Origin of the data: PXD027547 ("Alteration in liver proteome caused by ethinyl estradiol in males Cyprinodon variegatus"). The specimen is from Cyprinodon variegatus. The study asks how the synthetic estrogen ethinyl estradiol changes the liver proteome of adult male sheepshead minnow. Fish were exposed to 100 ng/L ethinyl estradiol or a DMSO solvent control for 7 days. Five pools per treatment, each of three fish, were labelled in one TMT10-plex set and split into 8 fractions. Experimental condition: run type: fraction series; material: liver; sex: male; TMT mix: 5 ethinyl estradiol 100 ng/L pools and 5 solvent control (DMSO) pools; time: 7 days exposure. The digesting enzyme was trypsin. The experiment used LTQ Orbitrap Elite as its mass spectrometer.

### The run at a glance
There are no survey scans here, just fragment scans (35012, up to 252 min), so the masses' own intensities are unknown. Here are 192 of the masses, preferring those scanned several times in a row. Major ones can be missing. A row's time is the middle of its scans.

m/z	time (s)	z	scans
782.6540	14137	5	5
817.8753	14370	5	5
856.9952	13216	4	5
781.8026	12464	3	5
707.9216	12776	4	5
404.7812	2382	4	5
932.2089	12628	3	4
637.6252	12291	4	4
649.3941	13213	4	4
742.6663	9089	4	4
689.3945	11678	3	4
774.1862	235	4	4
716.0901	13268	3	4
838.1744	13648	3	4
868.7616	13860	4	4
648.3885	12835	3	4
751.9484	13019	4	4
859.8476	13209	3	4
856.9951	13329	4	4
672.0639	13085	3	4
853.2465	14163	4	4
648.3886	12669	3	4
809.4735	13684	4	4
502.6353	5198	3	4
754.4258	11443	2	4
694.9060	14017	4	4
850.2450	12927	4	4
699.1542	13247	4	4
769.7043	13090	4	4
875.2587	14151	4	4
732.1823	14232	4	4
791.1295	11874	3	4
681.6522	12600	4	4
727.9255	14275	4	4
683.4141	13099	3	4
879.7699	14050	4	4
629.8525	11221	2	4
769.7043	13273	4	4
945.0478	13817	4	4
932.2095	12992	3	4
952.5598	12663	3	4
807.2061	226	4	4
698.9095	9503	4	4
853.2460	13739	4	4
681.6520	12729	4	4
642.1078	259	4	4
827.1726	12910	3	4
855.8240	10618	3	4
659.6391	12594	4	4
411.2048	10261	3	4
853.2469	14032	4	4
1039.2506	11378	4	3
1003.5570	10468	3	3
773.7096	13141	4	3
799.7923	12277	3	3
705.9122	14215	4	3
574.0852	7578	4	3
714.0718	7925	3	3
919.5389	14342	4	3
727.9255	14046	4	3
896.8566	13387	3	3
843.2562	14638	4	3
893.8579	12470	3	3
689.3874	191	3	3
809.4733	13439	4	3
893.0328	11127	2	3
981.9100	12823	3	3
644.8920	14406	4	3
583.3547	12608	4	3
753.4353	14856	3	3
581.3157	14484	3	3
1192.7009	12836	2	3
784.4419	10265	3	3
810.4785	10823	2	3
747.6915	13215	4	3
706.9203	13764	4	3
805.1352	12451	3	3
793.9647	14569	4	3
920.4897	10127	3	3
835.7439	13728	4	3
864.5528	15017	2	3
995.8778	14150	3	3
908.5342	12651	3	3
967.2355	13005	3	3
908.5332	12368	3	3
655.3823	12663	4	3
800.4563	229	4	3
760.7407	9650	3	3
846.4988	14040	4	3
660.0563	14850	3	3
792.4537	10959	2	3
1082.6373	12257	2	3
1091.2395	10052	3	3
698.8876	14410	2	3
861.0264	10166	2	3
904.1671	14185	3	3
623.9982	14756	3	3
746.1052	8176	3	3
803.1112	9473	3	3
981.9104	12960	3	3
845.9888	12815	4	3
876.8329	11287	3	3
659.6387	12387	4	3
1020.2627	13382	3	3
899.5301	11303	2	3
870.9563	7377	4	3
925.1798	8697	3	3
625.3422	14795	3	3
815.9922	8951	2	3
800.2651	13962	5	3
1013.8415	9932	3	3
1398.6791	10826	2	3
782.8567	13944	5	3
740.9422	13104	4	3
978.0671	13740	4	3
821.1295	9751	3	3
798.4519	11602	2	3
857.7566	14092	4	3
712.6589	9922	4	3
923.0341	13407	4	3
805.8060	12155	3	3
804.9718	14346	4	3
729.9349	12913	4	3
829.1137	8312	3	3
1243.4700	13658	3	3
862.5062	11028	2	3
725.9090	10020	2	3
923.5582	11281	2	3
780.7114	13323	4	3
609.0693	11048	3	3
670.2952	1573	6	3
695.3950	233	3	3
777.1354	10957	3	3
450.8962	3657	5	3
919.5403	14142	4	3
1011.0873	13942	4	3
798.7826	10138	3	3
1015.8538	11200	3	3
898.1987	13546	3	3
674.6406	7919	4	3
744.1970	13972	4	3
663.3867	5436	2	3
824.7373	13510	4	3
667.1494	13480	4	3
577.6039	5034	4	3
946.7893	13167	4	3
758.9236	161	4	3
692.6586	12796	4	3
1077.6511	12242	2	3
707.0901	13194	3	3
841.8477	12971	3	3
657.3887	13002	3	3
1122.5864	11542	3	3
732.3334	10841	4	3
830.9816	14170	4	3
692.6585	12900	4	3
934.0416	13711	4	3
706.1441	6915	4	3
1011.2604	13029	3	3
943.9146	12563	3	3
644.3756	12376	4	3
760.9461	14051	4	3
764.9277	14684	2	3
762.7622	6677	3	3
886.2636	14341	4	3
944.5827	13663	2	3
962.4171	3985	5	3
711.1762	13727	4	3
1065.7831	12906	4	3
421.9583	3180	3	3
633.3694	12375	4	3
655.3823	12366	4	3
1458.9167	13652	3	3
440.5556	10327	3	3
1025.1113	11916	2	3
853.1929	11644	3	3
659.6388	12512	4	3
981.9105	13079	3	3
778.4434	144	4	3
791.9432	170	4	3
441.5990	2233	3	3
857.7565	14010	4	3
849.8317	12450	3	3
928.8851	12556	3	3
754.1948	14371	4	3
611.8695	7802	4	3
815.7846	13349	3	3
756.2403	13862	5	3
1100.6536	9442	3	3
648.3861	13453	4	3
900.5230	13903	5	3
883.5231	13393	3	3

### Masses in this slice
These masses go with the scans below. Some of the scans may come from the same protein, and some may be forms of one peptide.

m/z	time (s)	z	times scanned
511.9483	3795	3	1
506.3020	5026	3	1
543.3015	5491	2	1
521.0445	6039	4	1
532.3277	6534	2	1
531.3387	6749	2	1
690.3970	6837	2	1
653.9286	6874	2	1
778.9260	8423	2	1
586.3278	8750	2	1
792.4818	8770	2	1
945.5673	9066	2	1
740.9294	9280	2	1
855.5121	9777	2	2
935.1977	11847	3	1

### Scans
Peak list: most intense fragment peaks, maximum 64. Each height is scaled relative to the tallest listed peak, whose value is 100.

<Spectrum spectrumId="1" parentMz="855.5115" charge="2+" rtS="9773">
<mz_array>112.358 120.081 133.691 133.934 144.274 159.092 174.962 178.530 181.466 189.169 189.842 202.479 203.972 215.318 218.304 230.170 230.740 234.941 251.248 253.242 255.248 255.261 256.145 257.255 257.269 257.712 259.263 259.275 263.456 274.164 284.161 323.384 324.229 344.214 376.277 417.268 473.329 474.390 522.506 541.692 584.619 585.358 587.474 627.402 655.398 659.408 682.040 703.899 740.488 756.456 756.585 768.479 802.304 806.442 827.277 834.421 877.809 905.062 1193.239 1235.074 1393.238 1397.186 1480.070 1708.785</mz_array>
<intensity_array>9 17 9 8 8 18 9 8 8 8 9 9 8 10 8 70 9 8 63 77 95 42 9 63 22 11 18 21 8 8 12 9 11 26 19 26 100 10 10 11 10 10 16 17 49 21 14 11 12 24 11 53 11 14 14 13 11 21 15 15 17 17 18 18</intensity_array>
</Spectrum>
Interpreted peaks: y(1) at 376.277, y(2) at 473.329, y(3) at 659.408, y(4) at 756.456, b(1) at 344.214, b(4) at 655.398, b(5) at 768.479, a(2) at 417.268, a(4) at 627.402, a(5) at 740.488, int. PLL at 324.229, W immonium at 159.092, intact tag at 230.170
Call: (+229.16)-NTPLLWPWPK(+229.16) - almost certain

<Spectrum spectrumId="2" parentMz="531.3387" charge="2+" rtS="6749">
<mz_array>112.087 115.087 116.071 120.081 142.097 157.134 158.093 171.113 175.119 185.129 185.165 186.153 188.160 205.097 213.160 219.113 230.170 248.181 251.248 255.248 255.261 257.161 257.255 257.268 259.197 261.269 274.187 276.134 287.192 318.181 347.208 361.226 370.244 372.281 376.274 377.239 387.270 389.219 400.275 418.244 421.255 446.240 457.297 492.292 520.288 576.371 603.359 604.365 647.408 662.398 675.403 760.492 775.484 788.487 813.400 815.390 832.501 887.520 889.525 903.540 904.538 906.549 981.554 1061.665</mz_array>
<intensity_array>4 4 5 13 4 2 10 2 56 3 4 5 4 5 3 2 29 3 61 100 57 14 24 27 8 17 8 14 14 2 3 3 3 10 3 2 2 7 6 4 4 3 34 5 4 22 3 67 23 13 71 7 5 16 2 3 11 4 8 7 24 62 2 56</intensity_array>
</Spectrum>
Interpreted peaks: y(1) at 175.119, y(2) at 274.187, y(3) at 387.270, y(6) at 662.398, y(7) at 775.484, b(1) at 287.192, b(2) at 400.275, b(3) at 457.297, b(4) at 604.365, b(5) at 675.403, b(6) at 788.487, y(1)-NH3 at 158.093, y(2)-NH3 at 257.161, y(3)-NH3 at 370.244, a(1) at 259.197, a(2) at 372.281, a(4) at 576.371, a(5) at 647.408, a(6) at 760.492, precursor at 1061.665, int. GFA at 276.134, int. IGF at 318.181, int. IGFA at 389.219, R-NH3 immonium at 112.087, F immonium at 120.081, intact tag at 230.170
Call: (+229.16)-GIGFAIVR - almost certain

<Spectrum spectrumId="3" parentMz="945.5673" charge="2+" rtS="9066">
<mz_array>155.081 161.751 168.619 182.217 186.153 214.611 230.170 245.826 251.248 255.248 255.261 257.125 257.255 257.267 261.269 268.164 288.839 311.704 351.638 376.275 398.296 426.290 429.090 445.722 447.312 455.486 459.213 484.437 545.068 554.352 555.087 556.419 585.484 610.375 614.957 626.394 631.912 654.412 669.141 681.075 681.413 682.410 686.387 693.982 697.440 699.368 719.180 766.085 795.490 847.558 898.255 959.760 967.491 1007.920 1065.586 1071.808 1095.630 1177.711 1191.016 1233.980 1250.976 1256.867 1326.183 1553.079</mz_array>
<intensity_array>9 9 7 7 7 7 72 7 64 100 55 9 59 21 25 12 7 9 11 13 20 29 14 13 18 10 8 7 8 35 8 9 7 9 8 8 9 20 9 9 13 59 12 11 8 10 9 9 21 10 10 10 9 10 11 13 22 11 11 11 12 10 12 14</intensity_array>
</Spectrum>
Interpreted peaks: y(1) at 376.275, y(2) at 447.312, y(3) at 610.375, y(4) at 681.413, y(8) at 1095.630, b(2) at 426.290, b(3) at 554.352, b(4) at 682.410, b(5) at 795.490, a(2) at 398.296, a(4) at 654.412, int. LPG at 268.164, intact tag at 230.170
Call: (+229.16)-PVQQLPGLFAYAK(+229.16) - almost certain

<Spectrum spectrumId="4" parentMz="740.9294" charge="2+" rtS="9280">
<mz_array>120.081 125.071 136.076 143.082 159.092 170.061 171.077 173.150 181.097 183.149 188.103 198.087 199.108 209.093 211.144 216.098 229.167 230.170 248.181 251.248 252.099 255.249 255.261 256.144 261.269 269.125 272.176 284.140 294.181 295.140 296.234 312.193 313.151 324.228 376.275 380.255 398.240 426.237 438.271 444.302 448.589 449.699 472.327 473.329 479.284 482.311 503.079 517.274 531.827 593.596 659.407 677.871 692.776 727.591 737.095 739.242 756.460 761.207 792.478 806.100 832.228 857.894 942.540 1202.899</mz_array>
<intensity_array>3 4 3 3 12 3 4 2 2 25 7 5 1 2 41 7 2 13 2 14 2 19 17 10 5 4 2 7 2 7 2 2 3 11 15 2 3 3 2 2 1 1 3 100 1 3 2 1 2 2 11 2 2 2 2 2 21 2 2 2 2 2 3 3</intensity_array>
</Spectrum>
Compared with scan 1, the neutral mass is about 229.16 Da lighter. The peaks in common include scan 1's y(1), y(2), y(3) and y(4). Shifted by that mass: that scan's b(4) to 426.237.
Interpreted peaks: y(1) at 376.275, y(2) at 473.329, y(3) at 659.407, y(4) at 756.460, y(5) at 942.540, b(2) at 216.098, b(3) at 313.151, b(4) at 426.237, b(2)-H2O at 198.087, b(3)-H2O at 295.140, a(2) at 188.103, a(4) at 398.240, int. TP-H2O at 181.097, int. PL-CO at 183.149, int. TP at 199.108, int. PL at 211.144, int. WP-CO at 256.144, int. WP at 284.140, int. TPL-H2O at 294.181, int. TPL at 312.193, int. PLL at 324.228, W immonium at 159.092, intact tag at 230.170
Call: NTPLLWPWPK(+229.16) - almost certain

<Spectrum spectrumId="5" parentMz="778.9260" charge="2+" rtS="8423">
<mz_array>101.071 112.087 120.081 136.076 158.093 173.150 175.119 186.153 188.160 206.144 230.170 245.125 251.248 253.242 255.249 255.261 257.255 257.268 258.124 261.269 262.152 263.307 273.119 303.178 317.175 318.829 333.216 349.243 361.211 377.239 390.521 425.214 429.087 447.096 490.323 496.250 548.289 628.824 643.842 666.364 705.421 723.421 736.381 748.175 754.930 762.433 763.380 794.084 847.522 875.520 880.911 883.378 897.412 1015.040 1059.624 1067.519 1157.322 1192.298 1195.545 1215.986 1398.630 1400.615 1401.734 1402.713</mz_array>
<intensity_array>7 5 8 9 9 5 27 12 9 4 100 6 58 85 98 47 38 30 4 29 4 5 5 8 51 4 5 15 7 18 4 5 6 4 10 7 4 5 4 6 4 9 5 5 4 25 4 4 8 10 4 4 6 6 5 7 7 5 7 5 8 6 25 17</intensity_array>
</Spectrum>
Interpreted peaks: y(1) at 175.119, y(2) at 262.152, y(3) at 425.214, y(4) at 496.250, y(9) at 1067.519, b(1) at 377.239, b(2) at 490.323, b(4) at 705.421, b(5) at 762.433, b(6) at 875.520, y(1)-NH3 at 158.093, y(2)-NH3 at 245.125, a(1) at 349.243, a(6) at 847.522, Q immonium at 101.071, R-NH3 immonium at 112.087, F immonium at 120.081, Y immonium at 136.076, intact tag at 230.170
Call: (+229.16)-FIQSGLWAYSR - almost certain

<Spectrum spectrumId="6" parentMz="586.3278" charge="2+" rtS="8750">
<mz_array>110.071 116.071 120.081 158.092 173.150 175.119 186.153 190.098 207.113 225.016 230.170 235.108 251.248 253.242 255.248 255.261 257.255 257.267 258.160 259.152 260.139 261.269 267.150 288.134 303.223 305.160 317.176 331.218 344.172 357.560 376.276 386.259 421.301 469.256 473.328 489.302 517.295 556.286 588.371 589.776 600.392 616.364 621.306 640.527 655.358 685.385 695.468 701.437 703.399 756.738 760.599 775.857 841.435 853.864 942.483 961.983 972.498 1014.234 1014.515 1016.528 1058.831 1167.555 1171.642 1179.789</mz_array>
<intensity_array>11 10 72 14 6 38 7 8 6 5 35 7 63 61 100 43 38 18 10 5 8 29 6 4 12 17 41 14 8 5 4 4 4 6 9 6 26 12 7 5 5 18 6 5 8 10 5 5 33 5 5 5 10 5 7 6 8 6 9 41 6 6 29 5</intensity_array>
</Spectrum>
Interpreted peaks: y(1) at 175.119, y(3) at 469.256, y(4) at 556.286, y(5) at 655.358, y(6) at 841.435, b(1) at 331.218, b(2) at 517.295, b(3) at 616.364, b(4) at 703.399, y(1)-NH3 at 158.092, y(2)-NH3 at 305.160, b(4)-H2O at 685.385, a(1) at 303.223, a(2) at 489.302, a(3) at 588.371, precursor at 1171.642, F immonium at 120.081, intact tag at 230.170
Call: (+229.16)-TWVSFFR - almost certain

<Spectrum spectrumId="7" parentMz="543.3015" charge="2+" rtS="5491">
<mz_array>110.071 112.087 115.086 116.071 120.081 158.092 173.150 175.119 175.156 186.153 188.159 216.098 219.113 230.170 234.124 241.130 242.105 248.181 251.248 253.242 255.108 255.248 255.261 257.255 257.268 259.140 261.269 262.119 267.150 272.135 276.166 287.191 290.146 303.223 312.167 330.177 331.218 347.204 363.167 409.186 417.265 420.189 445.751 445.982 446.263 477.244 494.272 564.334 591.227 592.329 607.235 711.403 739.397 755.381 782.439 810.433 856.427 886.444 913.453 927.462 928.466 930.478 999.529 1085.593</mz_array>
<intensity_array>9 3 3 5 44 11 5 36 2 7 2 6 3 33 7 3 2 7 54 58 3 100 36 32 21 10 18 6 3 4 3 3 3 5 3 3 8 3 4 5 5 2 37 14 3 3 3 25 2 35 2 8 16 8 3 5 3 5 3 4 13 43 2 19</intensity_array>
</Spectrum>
Interpreted peaks: y(1) at 175.119, y(2) at 276.166, y(3) at 347.204, y(4) at 494.272, y(6) at 755.381, b(1) at 331.218, b(3) at 592.329, b(4) at 739.397, b(5) at 810.433, y(1)-NH3 at 158.092, y(2)-NH3 at 259.140, y(3)-NH3 at 330.177, y(4)-NH3 at 477.244, y(5)-H2O^2 at 312.167, a(1) at 303.223, a(2) at 417.265, a(3) at 564.334, a(4) at 711.403, a(5) at 782.439, precursor at 1085.593, int. NFF at 409.186, R-NH3 immonium at 112.087, F immonium at 120.081, intact tag at 230.170
Call: (+229.16)-TNFFATR - almost certain

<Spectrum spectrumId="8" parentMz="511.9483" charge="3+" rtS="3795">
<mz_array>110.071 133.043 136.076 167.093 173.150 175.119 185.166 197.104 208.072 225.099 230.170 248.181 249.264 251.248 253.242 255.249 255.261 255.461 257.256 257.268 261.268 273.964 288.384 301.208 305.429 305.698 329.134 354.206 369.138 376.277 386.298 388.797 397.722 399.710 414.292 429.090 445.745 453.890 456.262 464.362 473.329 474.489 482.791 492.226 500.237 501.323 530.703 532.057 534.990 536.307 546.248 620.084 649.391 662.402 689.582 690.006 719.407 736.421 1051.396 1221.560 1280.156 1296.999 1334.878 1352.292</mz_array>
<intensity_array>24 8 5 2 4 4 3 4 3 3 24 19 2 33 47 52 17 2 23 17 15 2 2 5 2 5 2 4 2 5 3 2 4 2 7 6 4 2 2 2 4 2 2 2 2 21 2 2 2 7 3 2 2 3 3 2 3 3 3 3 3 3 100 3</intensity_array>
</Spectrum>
Interpreted peaks: y(1) at 376.277, y(2) at 536.307, y(3) at 649.391, y(4) at 736.421, b(1) at 301.208, b(2) at 414.292, b(3) at 501.323, b(5)^2 at 399.710, a(2) at 386.298, a(3) at 473.329, H immonium at 110.071, C(cam) immonium at 133.043, intact tag at 230.170
Call: (+229.16)-ALSHC(+57.02)SLC(+57.02)K(+229.16) - highly likely

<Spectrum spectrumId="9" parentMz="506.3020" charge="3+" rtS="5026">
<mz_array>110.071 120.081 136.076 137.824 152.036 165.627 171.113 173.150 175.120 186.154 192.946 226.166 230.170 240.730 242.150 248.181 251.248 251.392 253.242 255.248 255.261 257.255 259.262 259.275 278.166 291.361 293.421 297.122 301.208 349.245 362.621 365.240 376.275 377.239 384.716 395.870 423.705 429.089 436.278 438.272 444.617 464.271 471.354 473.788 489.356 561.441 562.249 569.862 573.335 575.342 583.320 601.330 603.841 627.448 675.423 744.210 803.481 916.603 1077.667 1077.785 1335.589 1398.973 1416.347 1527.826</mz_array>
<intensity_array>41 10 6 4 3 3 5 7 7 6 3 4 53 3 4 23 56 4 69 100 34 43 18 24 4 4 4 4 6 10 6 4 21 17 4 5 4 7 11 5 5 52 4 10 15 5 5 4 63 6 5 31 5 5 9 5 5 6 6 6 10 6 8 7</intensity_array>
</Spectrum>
Interpreted peaks: no ion series assigned
Call: none found

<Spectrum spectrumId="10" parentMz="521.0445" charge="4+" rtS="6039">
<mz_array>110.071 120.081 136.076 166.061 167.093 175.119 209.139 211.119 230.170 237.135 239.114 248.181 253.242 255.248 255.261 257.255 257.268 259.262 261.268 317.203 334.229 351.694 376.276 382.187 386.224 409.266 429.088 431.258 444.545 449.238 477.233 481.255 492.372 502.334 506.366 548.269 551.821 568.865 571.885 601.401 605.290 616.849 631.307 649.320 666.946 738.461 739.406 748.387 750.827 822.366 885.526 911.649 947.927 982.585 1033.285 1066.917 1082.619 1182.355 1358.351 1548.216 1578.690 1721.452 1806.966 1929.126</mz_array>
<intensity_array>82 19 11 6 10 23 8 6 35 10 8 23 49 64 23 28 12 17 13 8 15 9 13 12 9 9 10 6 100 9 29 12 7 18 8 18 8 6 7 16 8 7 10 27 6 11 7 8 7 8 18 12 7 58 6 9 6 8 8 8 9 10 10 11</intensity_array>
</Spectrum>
Interpreted peaks: y(1) at 175.119, y(4) at 502.334, y(5) at 601.401, y(6) at 738.461, y(7) at 885.526, y(8) at 982.585, b(1) at 317.203, b(2) at 477.233, b(3) at 548.269, b(4) at 649.320, b(5) at 748.387, y(9)-NH3^2 at 551.821, b(4)-H2O at 631.307, a(2) at 449.238, int. HPF at 382.187, int. PFHV at 481.255, H immonium at 110.071, F immonium at 120.081, intact tag at 230.170
Call: (+229.16)-SC(+57.02)ATVITHPFHVITLR - almost certain

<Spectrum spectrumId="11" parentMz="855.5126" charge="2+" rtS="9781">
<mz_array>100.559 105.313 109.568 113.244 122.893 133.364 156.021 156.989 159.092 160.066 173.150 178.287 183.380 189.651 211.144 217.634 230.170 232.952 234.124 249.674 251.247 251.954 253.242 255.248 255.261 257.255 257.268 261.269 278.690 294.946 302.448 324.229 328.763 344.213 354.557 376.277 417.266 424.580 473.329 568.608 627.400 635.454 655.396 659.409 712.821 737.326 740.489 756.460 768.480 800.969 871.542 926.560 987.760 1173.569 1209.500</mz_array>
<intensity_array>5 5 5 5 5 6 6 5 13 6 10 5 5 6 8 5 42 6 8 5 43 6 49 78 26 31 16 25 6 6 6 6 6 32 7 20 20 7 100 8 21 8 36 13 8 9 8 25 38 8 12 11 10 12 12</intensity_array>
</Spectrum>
Same precursor as scan 1 and at about the same time. The peaks in common include that scan's b(1), b(4), b(5), y(1), y(2), y(3) and y(4).
Interpreted peaks: y(1) at 376.277, y(2) at 473.329, y(3) at 659.409, y(4) at 756.460, b(1) at 344.213, b(4) at 655.396, b(5) at 768.480, a(2) at 417.266, a(4) at 627.400, a(5) at 740.489, int. PLL at 324.229, W immonium at 159.092, intact tag at 230.170
Call: (+229.16)-NTPLLWPWPK(+229.16) - almost certain

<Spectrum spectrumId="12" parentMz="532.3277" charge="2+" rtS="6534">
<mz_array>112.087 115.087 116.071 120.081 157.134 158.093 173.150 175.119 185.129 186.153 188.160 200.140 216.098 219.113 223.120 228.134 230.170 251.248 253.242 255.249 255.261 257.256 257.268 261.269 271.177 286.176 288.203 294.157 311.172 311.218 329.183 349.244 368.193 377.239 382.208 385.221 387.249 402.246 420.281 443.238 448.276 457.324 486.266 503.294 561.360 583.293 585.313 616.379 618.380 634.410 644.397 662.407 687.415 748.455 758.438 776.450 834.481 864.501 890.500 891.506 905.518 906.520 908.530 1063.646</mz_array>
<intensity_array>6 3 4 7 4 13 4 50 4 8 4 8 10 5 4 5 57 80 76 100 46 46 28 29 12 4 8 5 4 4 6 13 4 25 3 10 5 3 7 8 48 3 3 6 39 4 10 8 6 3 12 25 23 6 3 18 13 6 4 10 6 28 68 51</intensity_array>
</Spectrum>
Interpreted peaks: y(1) at 175.119, y(2) at 288.203, y(3) at 402.246, y(4) at 503.294, y(5) at 616.379, y(6) at 687.415, b(1) at 377.239, b(2) at 448.276, b(3) at 561.360, b(4) at 662.407, b(5) at 776.450, y(1)-NH3 at 158.093, y(2)-NH3 at 271.177, y(3)-NH3 at 385.221, y(4)-NH3 at 486.266, b(4)-H2O at 644.397, b(5)-H2O at 758.438, a(1) at 349.244, a(2) at 420.281, a(4) at 634.410, a(5) at 748.455, precursor at 1063.646, int. ALT at 286.176, int. LTN-H2O at 311.172, int. LTN at 329.183, R-NH3 immonium at 112.087, F immonium at 120.081, intact tag at 230.170
Call: (+229.16)-FALTNLR - almost certain

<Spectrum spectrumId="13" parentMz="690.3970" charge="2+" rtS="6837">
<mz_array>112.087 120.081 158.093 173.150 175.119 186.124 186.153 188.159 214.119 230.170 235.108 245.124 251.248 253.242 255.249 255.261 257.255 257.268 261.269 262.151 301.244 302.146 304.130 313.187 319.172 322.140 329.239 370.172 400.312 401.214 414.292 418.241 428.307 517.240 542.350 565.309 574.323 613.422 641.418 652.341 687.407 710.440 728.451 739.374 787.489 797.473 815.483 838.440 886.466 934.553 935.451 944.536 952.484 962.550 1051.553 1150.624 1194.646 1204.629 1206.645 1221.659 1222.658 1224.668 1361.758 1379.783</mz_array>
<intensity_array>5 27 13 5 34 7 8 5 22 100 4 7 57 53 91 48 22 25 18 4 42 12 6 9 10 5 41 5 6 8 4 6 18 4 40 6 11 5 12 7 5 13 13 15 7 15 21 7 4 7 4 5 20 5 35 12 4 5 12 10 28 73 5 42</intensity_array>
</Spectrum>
Interpreted peaks: y(1) at 175.119, y(2) at 262.151, y(3) at 319.172, y(4) at 418.241, y(5) at 565.309, y(6) at 652.341, y(7) at 739.374, y(8) at 838.440, y(9) at 952.484, y(10) at 1051.553, b(1) at 329.239, b(2) at 428.307, b(3) at 542.350, b(4) at 641.418, b(5) at 728.451, b(6) at 815.483, b(7) at 962.550, y(1)-NH3 at 158.093, y(2)-NH3 at 245.124, y(3)-NH3 at 302.146, y(4)-NH3 at 401.214, y(9)-NH3 at 935.451, b(5)-H2O at 710.440, b(6)-H2O at 797.473, b(7)-H2O at 944.536, a(1) at 301.244, a(2) at 400.312, a(4) at 613.422, a(6) at 787.489, a(7) at 934.553, precursor at 1379.783, int. SSF-H2O at 304.130, int. VNV at 313.187, int. SSF at 322.140, R-NH3 immonium at 112.087, F immonium at 120.081, intact tag at 230.170
Call: (+229.16)-VVNVSSFVGSR - almost certain

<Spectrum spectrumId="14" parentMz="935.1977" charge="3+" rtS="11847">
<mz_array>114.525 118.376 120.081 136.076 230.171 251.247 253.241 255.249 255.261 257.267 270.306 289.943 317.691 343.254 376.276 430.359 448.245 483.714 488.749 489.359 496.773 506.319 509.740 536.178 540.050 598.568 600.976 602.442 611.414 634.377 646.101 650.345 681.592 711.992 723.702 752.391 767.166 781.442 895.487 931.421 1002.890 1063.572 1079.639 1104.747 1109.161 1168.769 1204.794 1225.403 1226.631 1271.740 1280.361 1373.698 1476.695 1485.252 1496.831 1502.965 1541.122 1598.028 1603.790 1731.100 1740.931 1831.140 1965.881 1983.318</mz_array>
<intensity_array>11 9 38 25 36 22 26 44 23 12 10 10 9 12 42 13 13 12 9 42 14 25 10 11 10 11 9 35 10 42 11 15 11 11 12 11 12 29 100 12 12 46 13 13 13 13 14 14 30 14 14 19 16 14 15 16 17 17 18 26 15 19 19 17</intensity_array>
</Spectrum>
Interpreted peaks: y(1) at 376.276, y(2) at 489.359, y(3) at 602.442, b(1) at 343.254, b(2) at 506.319, b(3) at 634.377, b(4) at 781.442, b(5) at 895.487, b(7) at 1063.572, b(8) at 1226.631, b(9) at 1373.698, F immonium at 120.081, Y immonium at 136.076, intact tag at 230.171
Call: (+229.16)-LYQFNPAYFQTAVTSQILLK(+229.16) - almost certain

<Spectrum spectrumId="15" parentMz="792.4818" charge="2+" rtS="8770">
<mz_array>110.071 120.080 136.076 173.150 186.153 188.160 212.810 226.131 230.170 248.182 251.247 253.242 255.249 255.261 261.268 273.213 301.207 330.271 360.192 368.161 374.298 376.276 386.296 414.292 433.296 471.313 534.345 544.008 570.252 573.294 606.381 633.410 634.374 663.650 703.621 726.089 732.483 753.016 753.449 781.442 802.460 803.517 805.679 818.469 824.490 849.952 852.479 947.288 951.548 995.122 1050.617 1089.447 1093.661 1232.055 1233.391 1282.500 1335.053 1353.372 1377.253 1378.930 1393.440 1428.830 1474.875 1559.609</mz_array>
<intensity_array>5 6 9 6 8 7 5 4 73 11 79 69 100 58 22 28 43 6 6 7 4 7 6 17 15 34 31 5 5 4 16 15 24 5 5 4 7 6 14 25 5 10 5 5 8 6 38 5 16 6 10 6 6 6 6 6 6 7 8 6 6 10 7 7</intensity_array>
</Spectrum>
Interpreted peaks: y(1) at 376.276, y(2) at 433.296, y(3) at 534.345, y(4) at 633.410, y(5) at 732.483, y(6) at 803.517, b(1) at 301.207, b(2) at 414.292, b(3) at 471.313, b(4) at 634.374, b(5) at 781.442, b(6) at 852.479, b(7) at 951.548, b(8) at 1050.617, a(1) at 273.213, a(2) at 386.296, a(4) at 606.381, a(5) at 753.449, a(6) at 824.490, int. GYF at 368.161, F immonium at 120.080, Y immonium at 136.076, intact tag at 230.170
Call: (+229.16)-ALGYFAVVTGK(+229.16) - almost certain

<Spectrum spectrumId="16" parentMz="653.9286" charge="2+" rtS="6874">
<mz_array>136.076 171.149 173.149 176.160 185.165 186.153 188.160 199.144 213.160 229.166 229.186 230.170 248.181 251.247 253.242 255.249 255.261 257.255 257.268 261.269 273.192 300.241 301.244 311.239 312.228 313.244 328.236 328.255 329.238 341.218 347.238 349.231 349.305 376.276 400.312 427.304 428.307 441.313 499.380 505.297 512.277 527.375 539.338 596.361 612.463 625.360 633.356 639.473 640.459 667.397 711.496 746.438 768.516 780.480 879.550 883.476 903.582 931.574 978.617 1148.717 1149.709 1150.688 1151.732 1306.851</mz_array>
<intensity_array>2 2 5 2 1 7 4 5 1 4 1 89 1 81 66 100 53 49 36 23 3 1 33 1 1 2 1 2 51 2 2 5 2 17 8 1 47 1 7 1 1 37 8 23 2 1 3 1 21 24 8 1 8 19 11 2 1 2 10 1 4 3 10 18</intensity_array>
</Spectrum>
Interpreted peaks: y(1) at 376.276, y(2) at 539.338, y(3) at 596.361, y(4) at 667.397, y(5) at 780.480, y(6) at 879.550, y(7) at 978.617, b(1) at 329.238, b(2) at 428.307, b(3) at 527.375, b(4) at 640.459, b(5) at 711.496, b(6) at 768.516, b(7) at 931.574, a(1) at 301.244, a(2) at 400.312, a(3) at 499.380, a(4) at 612.463, a(7) at 903.582, precursor at 1306.851, int. VVL at 312.228, int. VLAG at 341.218, Y immonium at 136.076, intact tag at 230.170
Call: (+229.16)-VVVLAGYK(+229.16) - almost certain

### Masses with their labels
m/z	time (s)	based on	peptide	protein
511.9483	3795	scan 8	(+229.16)-ALSHC(+57.02)SLC(+57.02)K(+229.16)	Dynamin-like GTPase OPA1, mitochondrial (A0A3Q2C9K0)
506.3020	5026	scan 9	unlabelled	-
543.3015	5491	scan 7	(+229.16)-TNFFATR	Carbonyl reductase [NADPH] 1-like (A0A3Q2D9J1)
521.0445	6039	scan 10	(+229.16)-SC(+57.02)ATVITHPFHVITLR	Mitochondrial carrier homolog 2 (A0A3Q2E5F9)
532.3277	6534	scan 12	(+229.16)-FALTNLR	Uncharacterized protein (A0A3Q2G2J9)
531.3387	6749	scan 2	(+229.16)-GIGFAIVR	Carbonyl reductase [NADPH] 1-like (A0A3Q2D9J1)
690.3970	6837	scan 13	(+229.16)-VVNVSSFVGSR	Carbonyl reductase [NADPH] 1-like (A0A3Q2D9J1)
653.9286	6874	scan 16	(+229.16)-VVVLAGYK(+229.16)	Uncharacterized protein (A0A3Q2G2J9)
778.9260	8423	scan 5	(+229.16)-FIQSGLWAYSR	Si:ch211-210c8.6 (A0A3Q2DYS3)
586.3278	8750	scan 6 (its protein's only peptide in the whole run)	(+229.16)-TWVSFFR	Amine oxidase (A0A3Q2ECD6) (rests on one peptide)
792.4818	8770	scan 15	(+229.16)-ALGYFAVVTGK(+229.16)	Dynamin-like GTPase OPA1, mitochondrial (A0A3Q2C9K0)
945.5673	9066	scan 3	(+229.16)-PVQQLPGLFAYAK(+229.16)	Mitochondrial carrier homolog 2 (A0A3Q2E5F9)
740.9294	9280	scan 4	NTPLLWPWPK(+229.16)	Si:ch211-210c8.6 (A0A3Q2DYS3)
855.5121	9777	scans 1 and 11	(+229.16)-NTPLLWPWPK(+229.16)	Si:ch211-210c8.6 (A0A3Q2DYS3)
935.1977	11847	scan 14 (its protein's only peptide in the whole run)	(+229.16)-LYQFNPAYFQTAVTSQILLK(+229.16)	EIF3K (rests on one peptide)

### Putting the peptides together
- Scans 1, 4, 5 and 11: 2 peptides of Si:ch211-210c8.6 (A0A3Q2DYS3). These scans cover residues 184-194 and 263-272 of its 273 residues.
- Scans 2, 7 and 13: 3 peptides of Carbonyl reductase [NADPH] 1-like (A0A3Q2D9J1). These scans cover residues 14-21, 111-117 and 133-143 of its 226 residues.
- Scans 3 and 10: 2 peptides of Mitochondrial carrier homolog 2 (A0A3Q2E5F9). These scans cover residues 47-59 and 130-145 of its 301 residues.
- Scans 8 and 15: 2 peptides of Dynamin-like GTPase OPA1, mitochondrial (A0A3Q2C9K0). These scans cover residues 567-577 and 921-929 of its 1032 residues.
- Scans 12 and 16: 2 peptides of Uncharacterized protein (A0A3Q2G2J9). These scans cover residues 86-93 and 138-144 of its 205 residues.